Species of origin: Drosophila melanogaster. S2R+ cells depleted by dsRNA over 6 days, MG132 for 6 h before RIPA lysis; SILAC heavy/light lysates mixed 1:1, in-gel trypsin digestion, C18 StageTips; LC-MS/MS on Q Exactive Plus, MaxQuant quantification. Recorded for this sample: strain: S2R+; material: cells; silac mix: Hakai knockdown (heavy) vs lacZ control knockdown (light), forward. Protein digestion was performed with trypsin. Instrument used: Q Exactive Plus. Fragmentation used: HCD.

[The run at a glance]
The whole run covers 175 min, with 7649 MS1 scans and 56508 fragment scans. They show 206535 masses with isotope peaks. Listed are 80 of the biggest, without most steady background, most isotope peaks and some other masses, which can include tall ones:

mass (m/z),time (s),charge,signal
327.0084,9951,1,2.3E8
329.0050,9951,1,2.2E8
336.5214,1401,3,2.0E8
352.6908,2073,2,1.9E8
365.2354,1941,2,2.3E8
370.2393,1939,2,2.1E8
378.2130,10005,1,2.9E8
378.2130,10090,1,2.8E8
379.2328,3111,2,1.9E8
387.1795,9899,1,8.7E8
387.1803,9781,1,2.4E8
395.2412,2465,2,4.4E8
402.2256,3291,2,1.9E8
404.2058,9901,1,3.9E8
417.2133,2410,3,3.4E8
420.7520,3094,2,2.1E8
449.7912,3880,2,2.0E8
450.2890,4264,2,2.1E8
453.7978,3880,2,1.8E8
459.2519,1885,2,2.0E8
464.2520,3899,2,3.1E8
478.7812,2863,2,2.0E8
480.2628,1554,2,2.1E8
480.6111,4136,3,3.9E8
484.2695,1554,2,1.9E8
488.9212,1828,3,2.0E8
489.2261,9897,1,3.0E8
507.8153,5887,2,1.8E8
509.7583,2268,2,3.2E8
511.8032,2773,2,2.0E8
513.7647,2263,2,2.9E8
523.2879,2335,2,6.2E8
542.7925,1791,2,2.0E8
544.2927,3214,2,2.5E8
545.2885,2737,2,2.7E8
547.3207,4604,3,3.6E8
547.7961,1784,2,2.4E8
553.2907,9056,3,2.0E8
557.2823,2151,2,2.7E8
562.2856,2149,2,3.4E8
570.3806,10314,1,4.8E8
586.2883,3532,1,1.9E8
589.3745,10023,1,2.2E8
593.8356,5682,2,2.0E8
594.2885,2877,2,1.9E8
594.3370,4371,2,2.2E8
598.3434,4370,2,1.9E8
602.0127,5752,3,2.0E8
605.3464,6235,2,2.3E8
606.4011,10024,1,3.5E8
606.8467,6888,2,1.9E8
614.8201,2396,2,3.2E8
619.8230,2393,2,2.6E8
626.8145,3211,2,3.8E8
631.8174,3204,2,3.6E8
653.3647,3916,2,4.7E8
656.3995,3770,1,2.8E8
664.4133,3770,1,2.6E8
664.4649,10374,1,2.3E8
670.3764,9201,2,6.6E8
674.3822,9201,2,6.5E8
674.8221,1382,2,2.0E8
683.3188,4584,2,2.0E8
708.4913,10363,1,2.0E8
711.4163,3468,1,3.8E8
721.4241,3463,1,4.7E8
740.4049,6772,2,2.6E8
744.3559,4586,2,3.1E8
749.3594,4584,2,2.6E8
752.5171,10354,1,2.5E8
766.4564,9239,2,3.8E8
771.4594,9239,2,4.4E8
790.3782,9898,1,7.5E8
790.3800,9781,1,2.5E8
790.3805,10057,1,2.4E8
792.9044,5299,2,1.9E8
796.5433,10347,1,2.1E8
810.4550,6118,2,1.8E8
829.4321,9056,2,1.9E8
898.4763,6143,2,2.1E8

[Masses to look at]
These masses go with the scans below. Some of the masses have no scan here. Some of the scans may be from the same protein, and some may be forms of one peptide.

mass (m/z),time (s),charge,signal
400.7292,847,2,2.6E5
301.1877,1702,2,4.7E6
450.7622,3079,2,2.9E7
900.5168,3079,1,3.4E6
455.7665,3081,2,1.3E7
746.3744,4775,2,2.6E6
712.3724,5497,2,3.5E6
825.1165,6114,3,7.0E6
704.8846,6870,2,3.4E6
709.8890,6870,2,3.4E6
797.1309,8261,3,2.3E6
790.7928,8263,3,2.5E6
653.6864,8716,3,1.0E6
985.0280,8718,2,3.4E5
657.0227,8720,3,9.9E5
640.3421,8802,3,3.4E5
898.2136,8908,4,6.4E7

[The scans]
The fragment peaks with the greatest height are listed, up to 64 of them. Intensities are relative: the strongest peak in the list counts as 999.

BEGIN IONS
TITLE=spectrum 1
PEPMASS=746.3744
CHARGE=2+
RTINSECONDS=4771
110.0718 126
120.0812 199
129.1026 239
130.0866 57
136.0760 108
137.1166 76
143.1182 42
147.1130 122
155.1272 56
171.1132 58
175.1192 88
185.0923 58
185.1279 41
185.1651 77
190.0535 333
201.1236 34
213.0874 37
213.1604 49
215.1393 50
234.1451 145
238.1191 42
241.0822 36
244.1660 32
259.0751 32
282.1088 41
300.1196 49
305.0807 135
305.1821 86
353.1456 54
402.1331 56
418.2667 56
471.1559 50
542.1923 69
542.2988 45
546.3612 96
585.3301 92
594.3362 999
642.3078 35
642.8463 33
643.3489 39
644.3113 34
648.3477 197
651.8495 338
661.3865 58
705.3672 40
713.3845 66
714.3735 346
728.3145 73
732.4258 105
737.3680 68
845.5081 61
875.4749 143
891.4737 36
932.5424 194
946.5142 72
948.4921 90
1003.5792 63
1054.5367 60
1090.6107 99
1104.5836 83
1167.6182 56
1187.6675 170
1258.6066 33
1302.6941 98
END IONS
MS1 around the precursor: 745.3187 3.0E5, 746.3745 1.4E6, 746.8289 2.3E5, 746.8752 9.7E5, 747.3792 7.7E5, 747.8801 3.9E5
Suggested sequence: (ac)-M(ox)DPSASLADKLASK
Conf.: 0.99
Peak assignments: 129.1026 -> y1-H2O, 130.0866 -> y1-NH3, 147.1130 -> y1, 185.0923 -> internal-PS, 185.1279 -> internal-LA, 190.0535 -> b1, 201.1236 -> internal-SL, 213.0874 -> internal-DP, 234.1451 -> y2, 241.0822 -> b2-CH4SO, 282.1088 -> internal-DPS-H2O, 300.1196 -> internal-DPS, 305.0807 -> b2, 305.1821 -> y3, 402.1331 -> b3, 418.2667 -> y4, 471.1559 -> b4-H2O, 542.1923 -> b5-H2O, 546.3612 -> y5, 585.3301 -> y12-H2O^2, 594.3362 -> y12^2, 642.8463 -> y13-H2O^2, 643.3489 -> y13-H2O^2+i, 651.8495 -> y13^2, 661.3865 -> y6, 714.3735 -> precursor-CH4SO^2, 732.4258 -> y7, 737.3680 -> precursor-H2O^2, 845.5081 -> y8, 932.5424 -> y9, 1003.5792 -> y10, 1090.6107 -> y11, 1187.6675 -> y12, 1258.6066 -> b12, 1302.6941 -> y13

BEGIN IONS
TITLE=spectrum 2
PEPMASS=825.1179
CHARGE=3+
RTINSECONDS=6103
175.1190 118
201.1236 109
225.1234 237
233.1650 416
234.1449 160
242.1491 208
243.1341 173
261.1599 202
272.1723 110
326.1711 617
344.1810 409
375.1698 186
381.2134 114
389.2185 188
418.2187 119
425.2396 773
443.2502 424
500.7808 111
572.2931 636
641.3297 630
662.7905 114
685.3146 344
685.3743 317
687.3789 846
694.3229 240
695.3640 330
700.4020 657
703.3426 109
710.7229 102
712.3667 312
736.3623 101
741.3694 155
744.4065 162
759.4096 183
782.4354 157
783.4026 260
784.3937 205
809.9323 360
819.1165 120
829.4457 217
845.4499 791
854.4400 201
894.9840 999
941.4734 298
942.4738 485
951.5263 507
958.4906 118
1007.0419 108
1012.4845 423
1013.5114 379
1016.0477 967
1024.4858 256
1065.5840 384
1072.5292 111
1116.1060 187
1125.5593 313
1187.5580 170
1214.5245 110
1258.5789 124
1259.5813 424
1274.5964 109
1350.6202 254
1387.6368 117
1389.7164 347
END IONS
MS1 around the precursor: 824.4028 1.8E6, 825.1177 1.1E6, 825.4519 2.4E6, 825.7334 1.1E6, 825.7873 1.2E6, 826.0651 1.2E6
Suggested sequence: (ac)-SLTVEIVATKPYEGQKPGTSGLR
Conf.: 0.99
Peak assignments: 175.1190 -> y1, 201.1236 -> internal-TV, 225.1234 -> b2-H2O, 243.1341 -> b2, 326.1711 -> b3-H2O, 344.1810 -> b3, 389.2185 -> internal-KPY, 425.2396 -> b4-H2O, 443.2502 -> b4, 500.7808 -> y10^2, 572.2931 -> b5, 685.3743 -> b6, 687.3789 -> y7, 695.3640 -> y13^2, 703.3426 -> internal-PYEGQK, 710.7229 -> y20^3, 744.4065 -> y21^3, 759.4096 -> y14^2, 809.9323 -> y15^2, 819.1165 -> precursor-H2O^3, 845.4499 -> y16^2, 894.9840 -> y17^2, 951.5263 -> y18^2, 1007.0419 -> y19-H2O^2, 1016.0477 -> y19^2, 1065.5840 -> y20^2, 1116.1060 -> y21^2, 1389.7164 -> y13

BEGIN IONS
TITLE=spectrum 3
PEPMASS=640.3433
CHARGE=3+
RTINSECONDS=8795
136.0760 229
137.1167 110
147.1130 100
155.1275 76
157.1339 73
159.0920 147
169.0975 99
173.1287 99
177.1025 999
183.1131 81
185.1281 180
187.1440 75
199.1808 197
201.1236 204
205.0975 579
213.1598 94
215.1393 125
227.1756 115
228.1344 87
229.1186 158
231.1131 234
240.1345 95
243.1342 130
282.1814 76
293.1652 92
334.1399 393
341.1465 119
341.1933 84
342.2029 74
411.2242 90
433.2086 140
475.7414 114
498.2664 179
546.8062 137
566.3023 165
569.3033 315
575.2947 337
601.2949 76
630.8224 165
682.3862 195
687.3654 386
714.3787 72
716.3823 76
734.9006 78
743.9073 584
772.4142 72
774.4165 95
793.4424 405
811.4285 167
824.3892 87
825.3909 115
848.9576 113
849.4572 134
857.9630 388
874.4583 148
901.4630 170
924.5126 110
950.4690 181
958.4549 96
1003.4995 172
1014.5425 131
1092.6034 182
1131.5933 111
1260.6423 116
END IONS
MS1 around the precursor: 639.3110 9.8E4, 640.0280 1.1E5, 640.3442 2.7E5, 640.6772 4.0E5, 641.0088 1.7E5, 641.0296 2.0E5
Suggested sequence: GFEVLIEKEWLSFGHK
Conf.: 0.99
Peak assignments: 147.1130 -> y1, 159.0920 -> imm W, 173.1287 -> internal-LS-CO, 177.1025 -> a2, 183.1131 -> internal-LS-H2O, 199.1808 -> internal-LI-CO, 201.1236 -> internal-LS, 205.0975 -> b2, 213.1598 -> internal-VL, 215.1393 -> internal-IE-CO, 227.1756 -> internal-LI, 229.1186 -> internal-EV, 243.1342 -> internal-IE, 334.1399 -> b3, 341.1933 -> y3, 342.2029 -> internal-EVL, 433.2086 -> b4, 566.3023 -> y9^2, 575.2947 -> y5, 630.8224 -> y10^2, 687.3654 -> y11^2, 716.3823 -> b12^2, 734.9006 -> y12-H2O^2, 743.9073 -> y12^2, 793.4424 -> y13^2, 848.9576 -> y14-H2O^2, 849.4572 -> y14-NH3^2, 857.9630 -> y14^2, 874.4583 -> y7, 1003.4995 -> y8, 1131.5933 -> y9, 1260.6423 -> y10

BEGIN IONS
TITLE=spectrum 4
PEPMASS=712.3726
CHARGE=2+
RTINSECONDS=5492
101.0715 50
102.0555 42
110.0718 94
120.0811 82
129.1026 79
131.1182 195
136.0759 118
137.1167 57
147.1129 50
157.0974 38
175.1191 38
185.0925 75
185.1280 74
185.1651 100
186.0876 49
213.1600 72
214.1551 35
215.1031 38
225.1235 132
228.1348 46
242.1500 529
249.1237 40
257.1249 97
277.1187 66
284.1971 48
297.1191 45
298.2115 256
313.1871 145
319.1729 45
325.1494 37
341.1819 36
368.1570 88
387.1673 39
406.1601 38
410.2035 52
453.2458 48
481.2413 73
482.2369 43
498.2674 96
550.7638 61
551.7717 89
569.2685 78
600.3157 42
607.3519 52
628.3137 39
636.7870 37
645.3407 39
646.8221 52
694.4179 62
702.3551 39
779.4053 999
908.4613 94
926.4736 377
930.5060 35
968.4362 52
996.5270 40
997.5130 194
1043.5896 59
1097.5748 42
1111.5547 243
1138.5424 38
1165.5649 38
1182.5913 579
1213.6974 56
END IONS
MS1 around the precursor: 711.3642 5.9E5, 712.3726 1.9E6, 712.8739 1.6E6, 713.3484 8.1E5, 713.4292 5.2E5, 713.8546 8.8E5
Suggested sequence: LQANAFPLSYSGR
Conf.: 0.99
Peak assignments: 101.0715 -> imm Q, 120.0811 -> imm F, 136.0759 -> imm Y, 175.1191 -> y1, 186.0876 -> internal-AN, 214.1551 -> a2, 225.1235 -> b2-NH3, 242.1500 -> b2, 257.1249 -> internal-ANA, 313.1871 -> b3, 319.1729 -> y3, 410.2035 -> b4-NH3, 481.2413 -> b5-NH3, 482.2369 -> y4, 498.2674 -> b5, 569.2685 -> y5, 628.3137 -> b6-NH3, 645.3407 -> b6, 646.8221 -> y12-H2O^2, 779.4053 -> y7, 908.4613 -> y8-H2O, 926.4736 -> y8, 997.5130 -> y9, 1111.5547 -> y10, 1165.5649 -> y11-NH3, 1182.5913 -> y11

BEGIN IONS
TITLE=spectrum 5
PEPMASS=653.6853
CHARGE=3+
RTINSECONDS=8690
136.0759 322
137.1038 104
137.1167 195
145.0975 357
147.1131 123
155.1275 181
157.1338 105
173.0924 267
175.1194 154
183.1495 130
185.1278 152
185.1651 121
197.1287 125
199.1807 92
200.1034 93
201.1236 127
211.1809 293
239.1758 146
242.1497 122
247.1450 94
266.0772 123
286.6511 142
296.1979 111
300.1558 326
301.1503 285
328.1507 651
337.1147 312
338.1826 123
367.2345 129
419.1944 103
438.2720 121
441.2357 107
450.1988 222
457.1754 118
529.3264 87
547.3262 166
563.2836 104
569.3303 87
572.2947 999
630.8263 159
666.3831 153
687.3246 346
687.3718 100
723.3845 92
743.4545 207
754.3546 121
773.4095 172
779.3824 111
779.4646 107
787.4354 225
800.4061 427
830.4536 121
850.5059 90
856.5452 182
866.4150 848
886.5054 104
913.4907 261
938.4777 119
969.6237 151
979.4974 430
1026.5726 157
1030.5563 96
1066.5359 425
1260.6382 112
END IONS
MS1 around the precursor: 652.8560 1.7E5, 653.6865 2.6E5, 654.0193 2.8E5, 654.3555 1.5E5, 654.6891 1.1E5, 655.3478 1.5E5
Suggested sequence: TAQLTALSM(ox)LLLDPHYR
Conf.: 0.99
Peak assignments: 136.0759 -> imm Y, 145.0975 -> a2, 173.0924 -> b2, 175.1194 -> y1, 286.6511 -> y4^2, 301.1503 -> b3, 338.1826 -> y2, 419.1944 -> internal-ALSM(ox), 572.2947 -> y4, 630.8263 -> y10^2, 687.3246 -> y5, 687.3718 -> y11^2, 773.4095 -> y13^2, 800.4061 -> y6, 913.4907 -> y7, 1026.5726 -> y8, 1260.6382 -> y10

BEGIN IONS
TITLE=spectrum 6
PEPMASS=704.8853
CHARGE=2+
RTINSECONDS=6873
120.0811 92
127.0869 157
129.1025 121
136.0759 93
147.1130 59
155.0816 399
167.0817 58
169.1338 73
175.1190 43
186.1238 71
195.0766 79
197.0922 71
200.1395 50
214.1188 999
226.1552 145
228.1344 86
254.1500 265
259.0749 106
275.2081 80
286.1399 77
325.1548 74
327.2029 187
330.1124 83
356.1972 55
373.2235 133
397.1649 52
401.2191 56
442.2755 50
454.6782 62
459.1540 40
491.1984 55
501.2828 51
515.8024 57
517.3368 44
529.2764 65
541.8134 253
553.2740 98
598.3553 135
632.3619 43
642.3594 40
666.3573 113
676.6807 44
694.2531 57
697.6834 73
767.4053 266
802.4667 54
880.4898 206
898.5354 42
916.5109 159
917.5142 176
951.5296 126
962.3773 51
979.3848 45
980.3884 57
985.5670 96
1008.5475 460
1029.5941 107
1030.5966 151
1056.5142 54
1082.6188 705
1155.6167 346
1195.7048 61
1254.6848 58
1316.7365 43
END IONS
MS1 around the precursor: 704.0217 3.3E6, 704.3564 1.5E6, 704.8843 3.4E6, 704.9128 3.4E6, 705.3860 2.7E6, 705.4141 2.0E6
Suggested sequence: GPVFGALTITNYR
Conf.: 0.99
Peak assignments: 120.0811 -> imm F, 127.0869 -> a2, 136.0759 -> imm Y, 155.0816 -> b2, 175.1190 -> y1, 226.1552 -> a3, 254.1500 -> b3, 373.2235 -> a4, 401.2191 -> b4, 501.2828 -> a6, 529.2764 -> b6, 553.2740 -> y4, 642.3594 -> b7, 666.3573 -> y5, 767.4053 -> y6, 880.4898 -> y7, 951.5296 -> y8, 1008.5475 -> y9, 1155.6167 -> y10, 1254.6848 -> y11

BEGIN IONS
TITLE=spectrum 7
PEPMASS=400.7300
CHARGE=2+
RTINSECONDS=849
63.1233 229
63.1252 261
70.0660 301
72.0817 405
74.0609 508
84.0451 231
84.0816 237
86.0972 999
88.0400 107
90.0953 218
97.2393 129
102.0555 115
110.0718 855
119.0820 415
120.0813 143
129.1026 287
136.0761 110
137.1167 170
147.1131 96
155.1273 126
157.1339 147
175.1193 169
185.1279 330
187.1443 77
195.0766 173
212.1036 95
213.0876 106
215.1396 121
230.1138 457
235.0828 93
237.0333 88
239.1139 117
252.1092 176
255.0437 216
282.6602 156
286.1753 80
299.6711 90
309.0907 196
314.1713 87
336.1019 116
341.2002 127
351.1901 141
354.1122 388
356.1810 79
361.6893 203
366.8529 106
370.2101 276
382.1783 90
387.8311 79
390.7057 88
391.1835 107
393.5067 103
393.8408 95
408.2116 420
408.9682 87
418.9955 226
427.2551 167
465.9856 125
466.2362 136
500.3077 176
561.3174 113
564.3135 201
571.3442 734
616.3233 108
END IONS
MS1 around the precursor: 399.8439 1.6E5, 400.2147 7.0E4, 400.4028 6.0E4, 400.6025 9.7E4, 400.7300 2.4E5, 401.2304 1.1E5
Suggested sequence: TQATITR(+10)
Conf.: 0.95
Peak assignments: 74.0609 -> a1, 84.0451 -> imm Q-NH3, 86.0972 -> imm L/I, 185.1279 -> y1, 212.1036 -> b2-H2O, 213.0876 -> b2-NH3, 230.1138 -> b2, 286.1753 -> y2, 341.2002 -> y6-H2O^2, 500.3077 -> y4, 571.3442 -> y5

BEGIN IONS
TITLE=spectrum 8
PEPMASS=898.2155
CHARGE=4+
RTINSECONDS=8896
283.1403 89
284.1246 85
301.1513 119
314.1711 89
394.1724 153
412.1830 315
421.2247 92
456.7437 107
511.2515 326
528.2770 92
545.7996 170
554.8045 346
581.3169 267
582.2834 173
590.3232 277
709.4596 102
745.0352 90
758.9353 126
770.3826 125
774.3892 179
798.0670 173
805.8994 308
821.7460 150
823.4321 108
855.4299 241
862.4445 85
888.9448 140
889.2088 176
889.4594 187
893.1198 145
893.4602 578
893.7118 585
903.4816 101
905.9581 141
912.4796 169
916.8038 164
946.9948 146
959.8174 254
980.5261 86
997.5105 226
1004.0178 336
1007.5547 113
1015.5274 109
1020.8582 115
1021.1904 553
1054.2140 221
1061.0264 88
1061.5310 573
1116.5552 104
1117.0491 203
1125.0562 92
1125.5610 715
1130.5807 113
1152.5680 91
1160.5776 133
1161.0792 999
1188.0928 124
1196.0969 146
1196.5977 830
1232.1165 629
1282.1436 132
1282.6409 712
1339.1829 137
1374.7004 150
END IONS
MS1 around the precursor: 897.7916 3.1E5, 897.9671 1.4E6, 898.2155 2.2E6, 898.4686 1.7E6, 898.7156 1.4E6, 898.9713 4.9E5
Suggested sequence: unknown

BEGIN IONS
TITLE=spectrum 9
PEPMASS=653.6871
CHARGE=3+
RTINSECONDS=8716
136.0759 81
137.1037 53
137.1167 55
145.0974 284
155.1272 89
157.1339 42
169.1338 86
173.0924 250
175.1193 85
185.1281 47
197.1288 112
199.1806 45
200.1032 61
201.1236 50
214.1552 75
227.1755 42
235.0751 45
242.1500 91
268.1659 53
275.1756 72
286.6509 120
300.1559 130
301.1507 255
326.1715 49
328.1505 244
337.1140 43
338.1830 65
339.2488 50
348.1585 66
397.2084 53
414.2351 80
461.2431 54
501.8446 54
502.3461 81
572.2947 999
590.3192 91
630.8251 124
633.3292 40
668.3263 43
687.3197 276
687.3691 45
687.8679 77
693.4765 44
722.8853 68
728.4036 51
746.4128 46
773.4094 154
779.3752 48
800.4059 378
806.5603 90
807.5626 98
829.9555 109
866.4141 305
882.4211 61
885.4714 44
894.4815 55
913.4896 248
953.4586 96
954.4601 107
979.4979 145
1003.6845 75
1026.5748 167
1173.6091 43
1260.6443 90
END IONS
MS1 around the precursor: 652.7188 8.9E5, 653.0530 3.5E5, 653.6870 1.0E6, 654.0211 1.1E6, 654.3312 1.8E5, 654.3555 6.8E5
Same precursor as scan 5 and at about the same time. Shared peaks include that scan's y5, y6, y7, y8, y10, y10^2, y11^2 and y13^2.
Suggested sequence: TAQLTALSM(ox)LLLDPHYR
Conf.: 0.99
Peak assignments: 136.0759 -> imm Y, 145.0974 -> a2, 157.1339 -> internal-AL-CO, 173.0924 -> b2, 175.1193 -> y1, 185.1281 -> internal-AL, 199.1806 -> internal-LL-CO, 200.1032 -> internal-AQ, 201.1236 -> internal-LS, 214.1552 -> internal-QL-CO, 227.1755 -> internal-LL, 235.0751 -> internal-SM(ox), 242.1500 -> internal-QL, 286.6509 -> y4^2, 301.1507 -> b3, 326.1715 -> internal-LDP, 338.1830 -> y2, 348.1585 -> internal-LSM(ox), 397.2084 -> b4-NH3, 414.2351 -> b4, 461.2431 -> internal-LSM(ox)L, 572.2947 -> y4, 630.8251 -> y10^2, 687.3197 -> y5, 687.3691 -> y11^2, 722.8853 -> y12^2, 773.4094 -> y13^2, 800.4059 -> y6, 829.9555 -> y14^2, 885.4714 -> y15-NH3^2, 913.4896 -> y7, 1026.5748 -> y8, 1173.6091 -> y9, 1260.6443 -> y10

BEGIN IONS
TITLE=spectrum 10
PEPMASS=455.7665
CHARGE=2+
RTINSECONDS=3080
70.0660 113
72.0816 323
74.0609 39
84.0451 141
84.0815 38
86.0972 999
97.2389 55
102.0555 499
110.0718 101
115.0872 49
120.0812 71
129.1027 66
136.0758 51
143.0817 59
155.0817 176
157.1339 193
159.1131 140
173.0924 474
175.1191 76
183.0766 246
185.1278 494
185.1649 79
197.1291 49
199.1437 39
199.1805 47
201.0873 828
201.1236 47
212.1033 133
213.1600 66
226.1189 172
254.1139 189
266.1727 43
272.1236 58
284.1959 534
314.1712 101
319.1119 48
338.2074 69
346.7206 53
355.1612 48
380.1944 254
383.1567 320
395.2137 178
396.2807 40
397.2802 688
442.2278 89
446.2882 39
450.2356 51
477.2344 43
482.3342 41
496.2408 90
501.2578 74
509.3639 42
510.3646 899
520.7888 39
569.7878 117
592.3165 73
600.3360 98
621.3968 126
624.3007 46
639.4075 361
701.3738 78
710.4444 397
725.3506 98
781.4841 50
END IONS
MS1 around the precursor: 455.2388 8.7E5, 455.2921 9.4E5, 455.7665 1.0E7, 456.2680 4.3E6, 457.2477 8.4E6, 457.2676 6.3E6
Suggested sequence: EAAELIVR(+10)
Conf.: 0.99
Peak assignments: 72.0816 -> imm V, 84.0451 -> imm E-H2O, 86.0972 -> imm L/I, 102.0555 -> a1, 115.0872 -> internal-AA-CO, 143.0817 -> internal-AA, 173.0924 -> a2, 183.0766 -> b2-H2O, 185.1278 -> y1, 185.1649 -> internal-IV-CO, 201.0873 -> b2, 213.1600 -> internal-IV, 254.1139 -> b3-H2O, 272.1236 -> b3, 284.1959 -> y2, 314.1712 -> internal-AEL, 346.7206 -> y6-H2O^2, 383.1567 -> b4-H2O, 397.2802 -> y3, 496.2408 -> b5-H2O, 510.3646 -> y4, 621.3968 -> y5-H2O, 639.4075 -> y5, 710.4444 -> y6, 781.4841 -> y7

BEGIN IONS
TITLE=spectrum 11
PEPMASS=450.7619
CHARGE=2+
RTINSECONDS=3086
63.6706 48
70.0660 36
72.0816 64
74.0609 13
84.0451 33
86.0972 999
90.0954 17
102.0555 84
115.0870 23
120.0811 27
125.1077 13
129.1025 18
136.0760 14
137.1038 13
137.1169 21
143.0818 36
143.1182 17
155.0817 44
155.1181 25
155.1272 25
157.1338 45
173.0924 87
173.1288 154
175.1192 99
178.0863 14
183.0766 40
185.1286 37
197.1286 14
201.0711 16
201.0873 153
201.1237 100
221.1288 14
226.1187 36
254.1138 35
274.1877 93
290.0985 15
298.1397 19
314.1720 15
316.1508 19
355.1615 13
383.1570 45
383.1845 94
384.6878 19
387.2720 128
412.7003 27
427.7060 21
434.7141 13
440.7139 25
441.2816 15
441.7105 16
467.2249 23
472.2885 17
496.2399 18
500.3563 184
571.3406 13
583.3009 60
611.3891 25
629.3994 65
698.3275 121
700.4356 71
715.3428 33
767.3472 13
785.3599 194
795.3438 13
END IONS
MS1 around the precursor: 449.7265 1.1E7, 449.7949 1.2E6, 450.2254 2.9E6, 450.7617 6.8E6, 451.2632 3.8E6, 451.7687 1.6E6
Against scan 10, the neutral mass is about 10.01 Da lighter. Shared peaks include scan 10's b2. Shifted by that mass: scan 10's y1 to 175.1192, y2 to 274.1877, y3 to 387.2720, y4 to 500.3563, y5 to 629.3994.
Suggested sequence: EAAELIVR
Conf.: 0.99
Peak assignments: 72.0816 -> imm V, 84.0451 -> imm E-H2O, 86.0972 -> imm L/I, 102.0555 -> a1, 115.0870 -> internal-AA-CO, 143.0818 -> internal-AA, 173.0924 -> a2, 175.1192 -> y1, 183.0766 -> b2-H2O, 201.0873 -> b2, 254.1138 -> b3-H2O, 274.1877 -> y2, 314.1720 -> internal-AEL, 383.1570 -> b4-H2O, 387.2720 -> y3, 496.2399 -> b5-H2O, 500.3563 -> y4, 611.3891 -> y5-H2O, 629.3994 -> y5, 700.4356 -> y6

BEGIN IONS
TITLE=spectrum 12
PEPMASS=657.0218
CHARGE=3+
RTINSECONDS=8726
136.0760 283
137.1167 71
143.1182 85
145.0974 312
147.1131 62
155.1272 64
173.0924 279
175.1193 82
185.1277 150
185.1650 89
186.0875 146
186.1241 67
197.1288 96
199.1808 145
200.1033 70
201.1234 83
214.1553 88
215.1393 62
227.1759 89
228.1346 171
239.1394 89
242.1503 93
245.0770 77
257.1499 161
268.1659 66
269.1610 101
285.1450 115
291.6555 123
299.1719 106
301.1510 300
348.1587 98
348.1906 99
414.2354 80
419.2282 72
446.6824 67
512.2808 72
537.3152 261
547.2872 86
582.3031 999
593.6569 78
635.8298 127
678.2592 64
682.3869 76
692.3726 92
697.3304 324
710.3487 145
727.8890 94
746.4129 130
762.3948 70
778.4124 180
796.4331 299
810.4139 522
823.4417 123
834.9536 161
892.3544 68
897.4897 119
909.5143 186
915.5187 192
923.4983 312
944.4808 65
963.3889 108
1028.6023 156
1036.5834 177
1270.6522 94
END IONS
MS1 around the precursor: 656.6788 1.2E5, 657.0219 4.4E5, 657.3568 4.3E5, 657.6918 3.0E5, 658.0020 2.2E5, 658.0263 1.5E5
Relative to scan 9, this peptide measures about 10.00 Da heavier. Recurring here: that scan's b2, b3 and b4. Shifted by that mass, divided by the ion's charge: scan 9's y1 to 185.1277, y2 to 348.1906, y4 to 582.3031, y4^2 to 291.6555, y5 to 697.3304.
Suggested sequence: TAQLTALSM(ox)LLLDPHYR(+10)
Conf.: 0.99
Peak assignments: 136.0760 -> imm Y, 145.0974 -> a2, 173.0924 -> b2, 185.1277 -> y1, 197.1288 -> internal-LT-H2O, 199.1808 -> internal-LL-CO, 200.1033 -> internal-AQ, 201.1234 -> internal-LS, 214.1553 -> internal-QL-CO, 215.1393 -> internal-LT, 227.1759 -> internal-LL, 242.1503 -> internal-QL, 291.6555 -> y4^2, 301.1510 -> b3, 348.1587 -> internal-LSM(ox), 348.1906 -> y2, 414.2354 -> b4, 582.3031 -> y4, 635.8298 -> y10^2, 692.3726 -> y11^2, 697.3304 -> y5, 727.8890 -> y12^2, 746.4129 -> y13-CH4SO^2, 778.4124 -> y13^2, 810.4139 -> y6, 834.9536 -> y14^2, 923.4983 -> y7, 1036.5834 -> y8, 1270.6522 -> y10

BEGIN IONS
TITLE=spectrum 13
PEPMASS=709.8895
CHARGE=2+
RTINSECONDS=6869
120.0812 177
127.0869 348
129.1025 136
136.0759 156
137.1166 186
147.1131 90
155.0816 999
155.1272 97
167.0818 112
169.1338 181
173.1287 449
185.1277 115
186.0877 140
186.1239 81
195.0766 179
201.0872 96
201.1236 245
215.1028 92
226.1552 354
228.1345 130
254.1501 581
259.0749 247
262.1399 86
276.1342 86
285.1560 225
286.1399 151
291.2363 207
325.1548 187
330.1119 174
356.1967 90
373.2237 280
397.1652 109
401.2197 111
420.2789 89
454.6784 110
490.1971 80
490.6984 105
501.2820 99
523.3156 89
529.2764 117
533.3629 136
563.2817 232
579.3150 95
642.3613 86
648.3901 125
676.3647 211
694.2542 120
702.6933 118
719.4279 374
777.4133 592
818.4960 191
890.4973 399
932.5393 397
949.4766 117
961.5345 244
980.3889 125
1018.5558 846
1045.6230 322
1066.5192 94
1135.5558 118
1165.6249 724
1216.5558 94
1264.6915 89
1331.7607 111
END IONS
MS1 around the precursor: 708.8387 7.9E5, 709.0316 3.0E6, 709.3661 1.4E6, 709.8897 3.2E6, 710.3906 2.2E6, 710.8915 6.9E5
Compared with scan 6, this peptide measures about 10.01 Da heavier. Recurring here: scan 6's b2, b3, b4, b6 and b7. Moved by the same mass: scan 6's y1 to 185.1277, y4 to 563.2817, y5 to 676.3647, y6 to 777.4133, y7 to 890.4973.
Suggested sequence: GPVFGALTITNYR(+10)
Conf.: 0.99
Peak assignments: 120.0812 -> imm F, 127.0869 -> a2, 136.0759 -> imm Y, 155.0816 -> b2, 185.1277 -> y1, 226.1552 -> a3, 254.1501 -> b3, 276.1342 -> internal-FGA, 373.2237 -> a4, 401.2197 -> b4, 501.2820 -> a6, 529.2764 -> b6, 563.2817 -> y4, 642.3613 -> b7, 676.3647 -> y5, 777.4133 -> y6, 890.4973 -> y7, 961.5345 -> y8, 1018.5558 -> y9, 1165.6249 -> y10, 1264.6915 -> y11

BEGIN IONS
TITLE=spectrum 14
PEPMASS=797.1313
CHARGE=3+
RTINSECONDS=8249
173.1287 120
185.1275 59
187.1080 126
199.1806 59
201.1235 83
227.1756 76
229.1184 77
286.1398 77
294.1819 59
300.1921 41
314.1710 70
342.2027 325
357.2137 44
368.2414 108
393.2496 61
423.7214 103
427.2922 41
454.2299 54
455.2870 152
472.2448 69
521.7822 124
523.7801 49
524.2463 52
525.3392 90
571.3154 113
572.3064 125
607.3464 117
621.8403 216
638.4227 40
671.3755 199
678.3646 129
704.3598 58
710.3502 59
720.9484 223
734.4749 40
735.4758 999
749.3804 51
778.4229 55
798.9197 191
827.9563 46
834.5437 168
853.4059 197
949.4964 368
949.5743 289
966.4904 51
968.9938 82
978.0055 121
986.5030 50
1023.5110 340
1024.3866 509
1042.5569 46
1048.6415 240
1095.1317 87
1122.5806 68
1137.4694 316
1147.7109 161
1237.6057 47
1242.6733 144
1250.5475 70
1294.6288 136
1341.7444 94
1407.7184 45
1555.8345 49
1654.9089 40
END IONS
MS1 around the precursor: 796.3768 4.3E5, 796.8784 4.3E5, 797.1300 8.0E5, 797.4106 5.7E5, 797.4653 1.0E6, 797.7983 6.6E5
Suggested sequence: SLPLR(+10)DQEPPVVVDVPLGVIAR(+10)
Conf.: 0.99
Peak assignments: 173.1287 -> a2, 185.1275 -> y1, 201.1235 -> b2, 294.1819 -> internal-PPV, 314.1710 -> internal-VVD, 368.2414 -> y7^2, 393.2496 -> b4-H2O, 523.7801 -> b9^2, 525.3392 -> y5, 572.3064 -> b10^2, 607.3464 -> internal-PPVVVD, 621.8403 -> b11^2, 638.4227 -> y6, 671.3755 -> b12^2, 720.9484 -> y14^2, 735.4758 -> y7, 749.3804 -> internal-PLR(+10)DQE, 778.4229 -> b14^2, 827.9563 -> b15^2, 834.5437 -> y8, 949.4964 -> b8, 949.5743 -> y9, 1048.6415 -> y10, 1095.1317 -> y20^2, 1147.7109 -> y11, 1242.6733 -> b11, 1341.7444 -> b12, 1555.8345 -> b14, 1654.9089 -> b15

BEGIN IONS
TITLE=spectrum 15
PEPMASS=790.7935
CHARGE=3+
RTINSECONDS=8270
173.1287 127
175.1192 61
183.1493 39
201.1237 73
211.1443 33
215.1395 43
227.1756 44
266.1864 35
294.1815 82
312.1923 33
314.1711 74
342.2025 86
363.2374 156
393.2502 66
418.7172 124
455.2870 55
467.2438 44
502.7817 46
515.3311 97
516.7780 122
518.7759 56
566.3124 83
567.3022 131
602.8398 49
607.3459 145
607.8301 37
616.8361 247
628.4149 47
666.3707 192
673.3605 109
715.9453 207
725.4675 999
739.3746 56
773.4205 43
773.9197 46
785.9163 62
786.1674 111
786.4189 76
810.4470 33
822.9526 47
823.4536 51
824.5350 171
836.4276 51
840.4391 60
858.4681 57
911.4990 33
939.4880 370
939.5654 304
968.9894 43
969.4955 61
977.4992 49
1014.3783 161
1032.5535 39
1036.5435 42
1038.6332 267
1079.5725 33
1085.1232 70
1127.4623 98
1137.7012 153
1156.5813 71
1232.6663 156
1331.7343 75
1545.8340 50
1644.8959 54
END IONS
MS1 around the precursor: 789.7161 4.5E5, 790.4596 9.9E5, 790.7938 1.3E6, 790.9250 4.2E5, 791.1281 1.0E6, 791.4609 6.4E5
Suggested sequence: SLPLRDQEPPVVVDVPLGVIAR isolated at M+1
Conf.: 0.99
Peak assignments: 173.1287 -> a2, 175.1192 -> y1, 183.1493 -> internal-LP-CO, 201.1237 -> b2, 211.1443 -> internal-LP, 294.1815 -> internal-PPV, 314.1711 -> internal-VVD, 363.2374 -> y7^2, 393.2502 -> b4-H2O, 515.3311 -> y5, 518.7759 -> b9^2, 567.3022 -> b10^2, 607.3459 -> internal-PPVVVD, 607.8301 -> b11-H2O^2, 616.8361 -> b11^2, 628.4149 -> y6, 666.3707 -> b12^2, 715.9453 -> y14^2, 725.4675 -> y7, 739.3746 -> internal-PLRDQE, 773.4205 -> b14^2, 773.9197 -> b14^2+i, 810.4470 -> b7, 822.9526 -> b15^2, 823.4536 -> b15^2+i, 824.5350 -> y8, 911.4990 -> a8, 939.4880 -> b8, 939.5654 -> y9, 1036.5435 -> b9, 1038.6332 -> y10, 1085.1232 -> y20^2, 1137.7012 -> y11, 1232.6663 -> b11, 1331.7343 -> b12, 1545.8340 -> b14, 1644.8959 -> b15

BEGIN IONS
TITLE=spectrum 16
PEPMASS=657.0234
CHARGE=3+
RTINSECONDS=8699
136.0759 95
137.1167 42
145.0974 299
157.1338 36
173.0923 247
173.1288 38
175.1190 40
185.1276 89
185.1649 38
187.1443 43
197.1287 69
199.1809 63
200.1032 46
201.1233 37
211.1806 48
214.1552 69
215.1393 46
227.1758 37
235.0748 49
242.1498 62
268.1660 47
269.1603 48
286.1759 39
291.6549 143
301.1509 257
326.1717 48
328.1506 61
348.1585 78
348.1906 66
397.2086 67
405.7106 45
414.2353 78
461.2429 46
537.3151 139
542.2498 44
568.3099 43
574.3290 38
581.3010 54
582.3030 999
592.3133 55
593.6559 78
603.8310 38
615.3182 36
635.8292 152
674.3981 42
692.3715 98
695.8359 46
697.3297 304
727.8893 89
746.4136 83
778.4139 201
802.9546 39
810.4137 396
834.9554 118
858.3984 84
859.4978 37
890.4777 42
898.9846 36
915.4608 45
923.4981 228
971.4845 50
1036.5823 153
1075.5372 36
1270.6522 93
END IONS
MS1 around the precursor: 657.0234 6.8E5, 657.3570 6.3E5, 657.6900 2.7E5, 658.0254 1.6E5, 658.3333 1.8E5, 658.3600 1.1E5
The same precursor as scan 12 and at about the same time. Shared peaks include that scan's y7, y8, y10, y10^2, y11^2, y12^2, y13^2 and y14^2.
Suggested sequence: TAQLTALSM(ox)LLLDPHYR(+10)
Conf.: 0.99
Peak assignments: 136.0759 -> imm Y, 145.0974 -> a2, 173.0923 -> b2, 173.1288 -> internal-LS-CO, 185.1276 -> y1, 187.1443 -> internal-LT-CO, 197.1287 -> internal-LT-H2O, 199.1809 -> internal-LL-CO, 200.1032 -> internal-AQ, 201.1233 -> internal-LS, 214.1552 -> internal-QL-CO, 215.1393 -> internal-LT, 227.1758 -> internal-LL, 235.0748 -> internal-SM(ox), 242.1498 -> internal-QL, 268.1660 -> internal-LTA-H2O, 286.1759 -> internal-LTA, 291.6549 -> y4^2, 301.1509 -> b3, 326.1717 -> internal-LDP, 348.1585 -> internal-LSM(ox), 348.1906 -> y2, 397.2086 -> b4-NH3, 405.7106 -> y6^2, 414.2353 -> b4, 461.2429 -> internal-LSM(ox)L, 568.3099 -> b6-H2O, 582.3030 -> y4, 592.3133 -> y9^2, 603.8310 -> y10-CH4SO^2, 635.8292 -> y10^2, 692.3715 -> y11^2, 697.3297 -> y5, 727.8893 -> y12^2, 746.4136 -> y13-CH4SO^2, 778.4139 -> y13^2, 802.9546 -> y14-CH4SO^2, 810.4137 -> y6, 834.9554 -> y14^2, 890.4777 -> y15-NH3^2, 898.9846 -> y15^2, 915.4608 -> b9-H2O, 923.4981 -> y7, 1036.5823 -> y8, 1270.6522 -> y10

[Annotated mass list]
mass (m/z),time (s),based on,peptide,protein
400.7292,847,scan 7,TQATITR(+10),mtm
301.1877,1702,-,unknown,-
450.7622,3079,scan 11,EAAELIVR,Pgm1
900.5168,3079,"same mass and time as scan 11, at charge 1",EAAELIVR,Pgm1
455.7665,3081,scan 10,EAAELIVR(+10),Pgm1
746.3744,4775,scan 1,(ac)-M(ox)DPSASLADKLASK,mtm
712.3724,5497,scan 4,LQANAFPLSYSGR,mtm
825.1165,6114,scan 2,(ac)-SLTVEIVATKPYEGQKPGTSGLR,Pgm1
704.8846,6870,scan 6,GPVFGALTITNYR,mtm
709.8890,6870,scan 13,GPVFGALTITNYR(+10),mtm
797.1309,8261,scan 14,SLPLR(+10)DQEPPVVVDVPLGVIAR(+10),mtm
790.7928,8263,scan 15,SLPLRDQEPPVVVDVPLGVIAR isolated at M+1,mtm
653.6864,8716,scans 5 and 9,TAQLTALSM(ox)LLLDPHYR,mtm
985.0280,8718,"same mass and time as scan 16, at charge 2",TAQLTALSM(ox)LLLDPHYR(+10),mtm
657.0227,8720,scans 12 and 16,TAQLTALSM(ox)LLLDPHYR(+10),mtm
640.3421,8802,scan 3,GFEVLIEKEWLSFGHK,mtm
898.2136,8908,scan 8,unknown,-

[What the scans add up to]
- Scans 1, 3, 4, 5, 6, 7, 9, 12, 13, 14, 15 and 16: 7 peptides of phosphatidylinositol-3,5-bisphosphate 3-phosphatase (mtm, Q9VMI9). These scans cover residues 1-14, 70-82, 87-108, 153-165, 257-263, 404-420 and 424-439 of its 619 residues.
- Scans 2, 10 and 11: 2 peptides of Phosphoglucomutase 1 (Pgm1, Q9VUY9). These scans cover residues 2-24 and 68-75 of its 560 residues.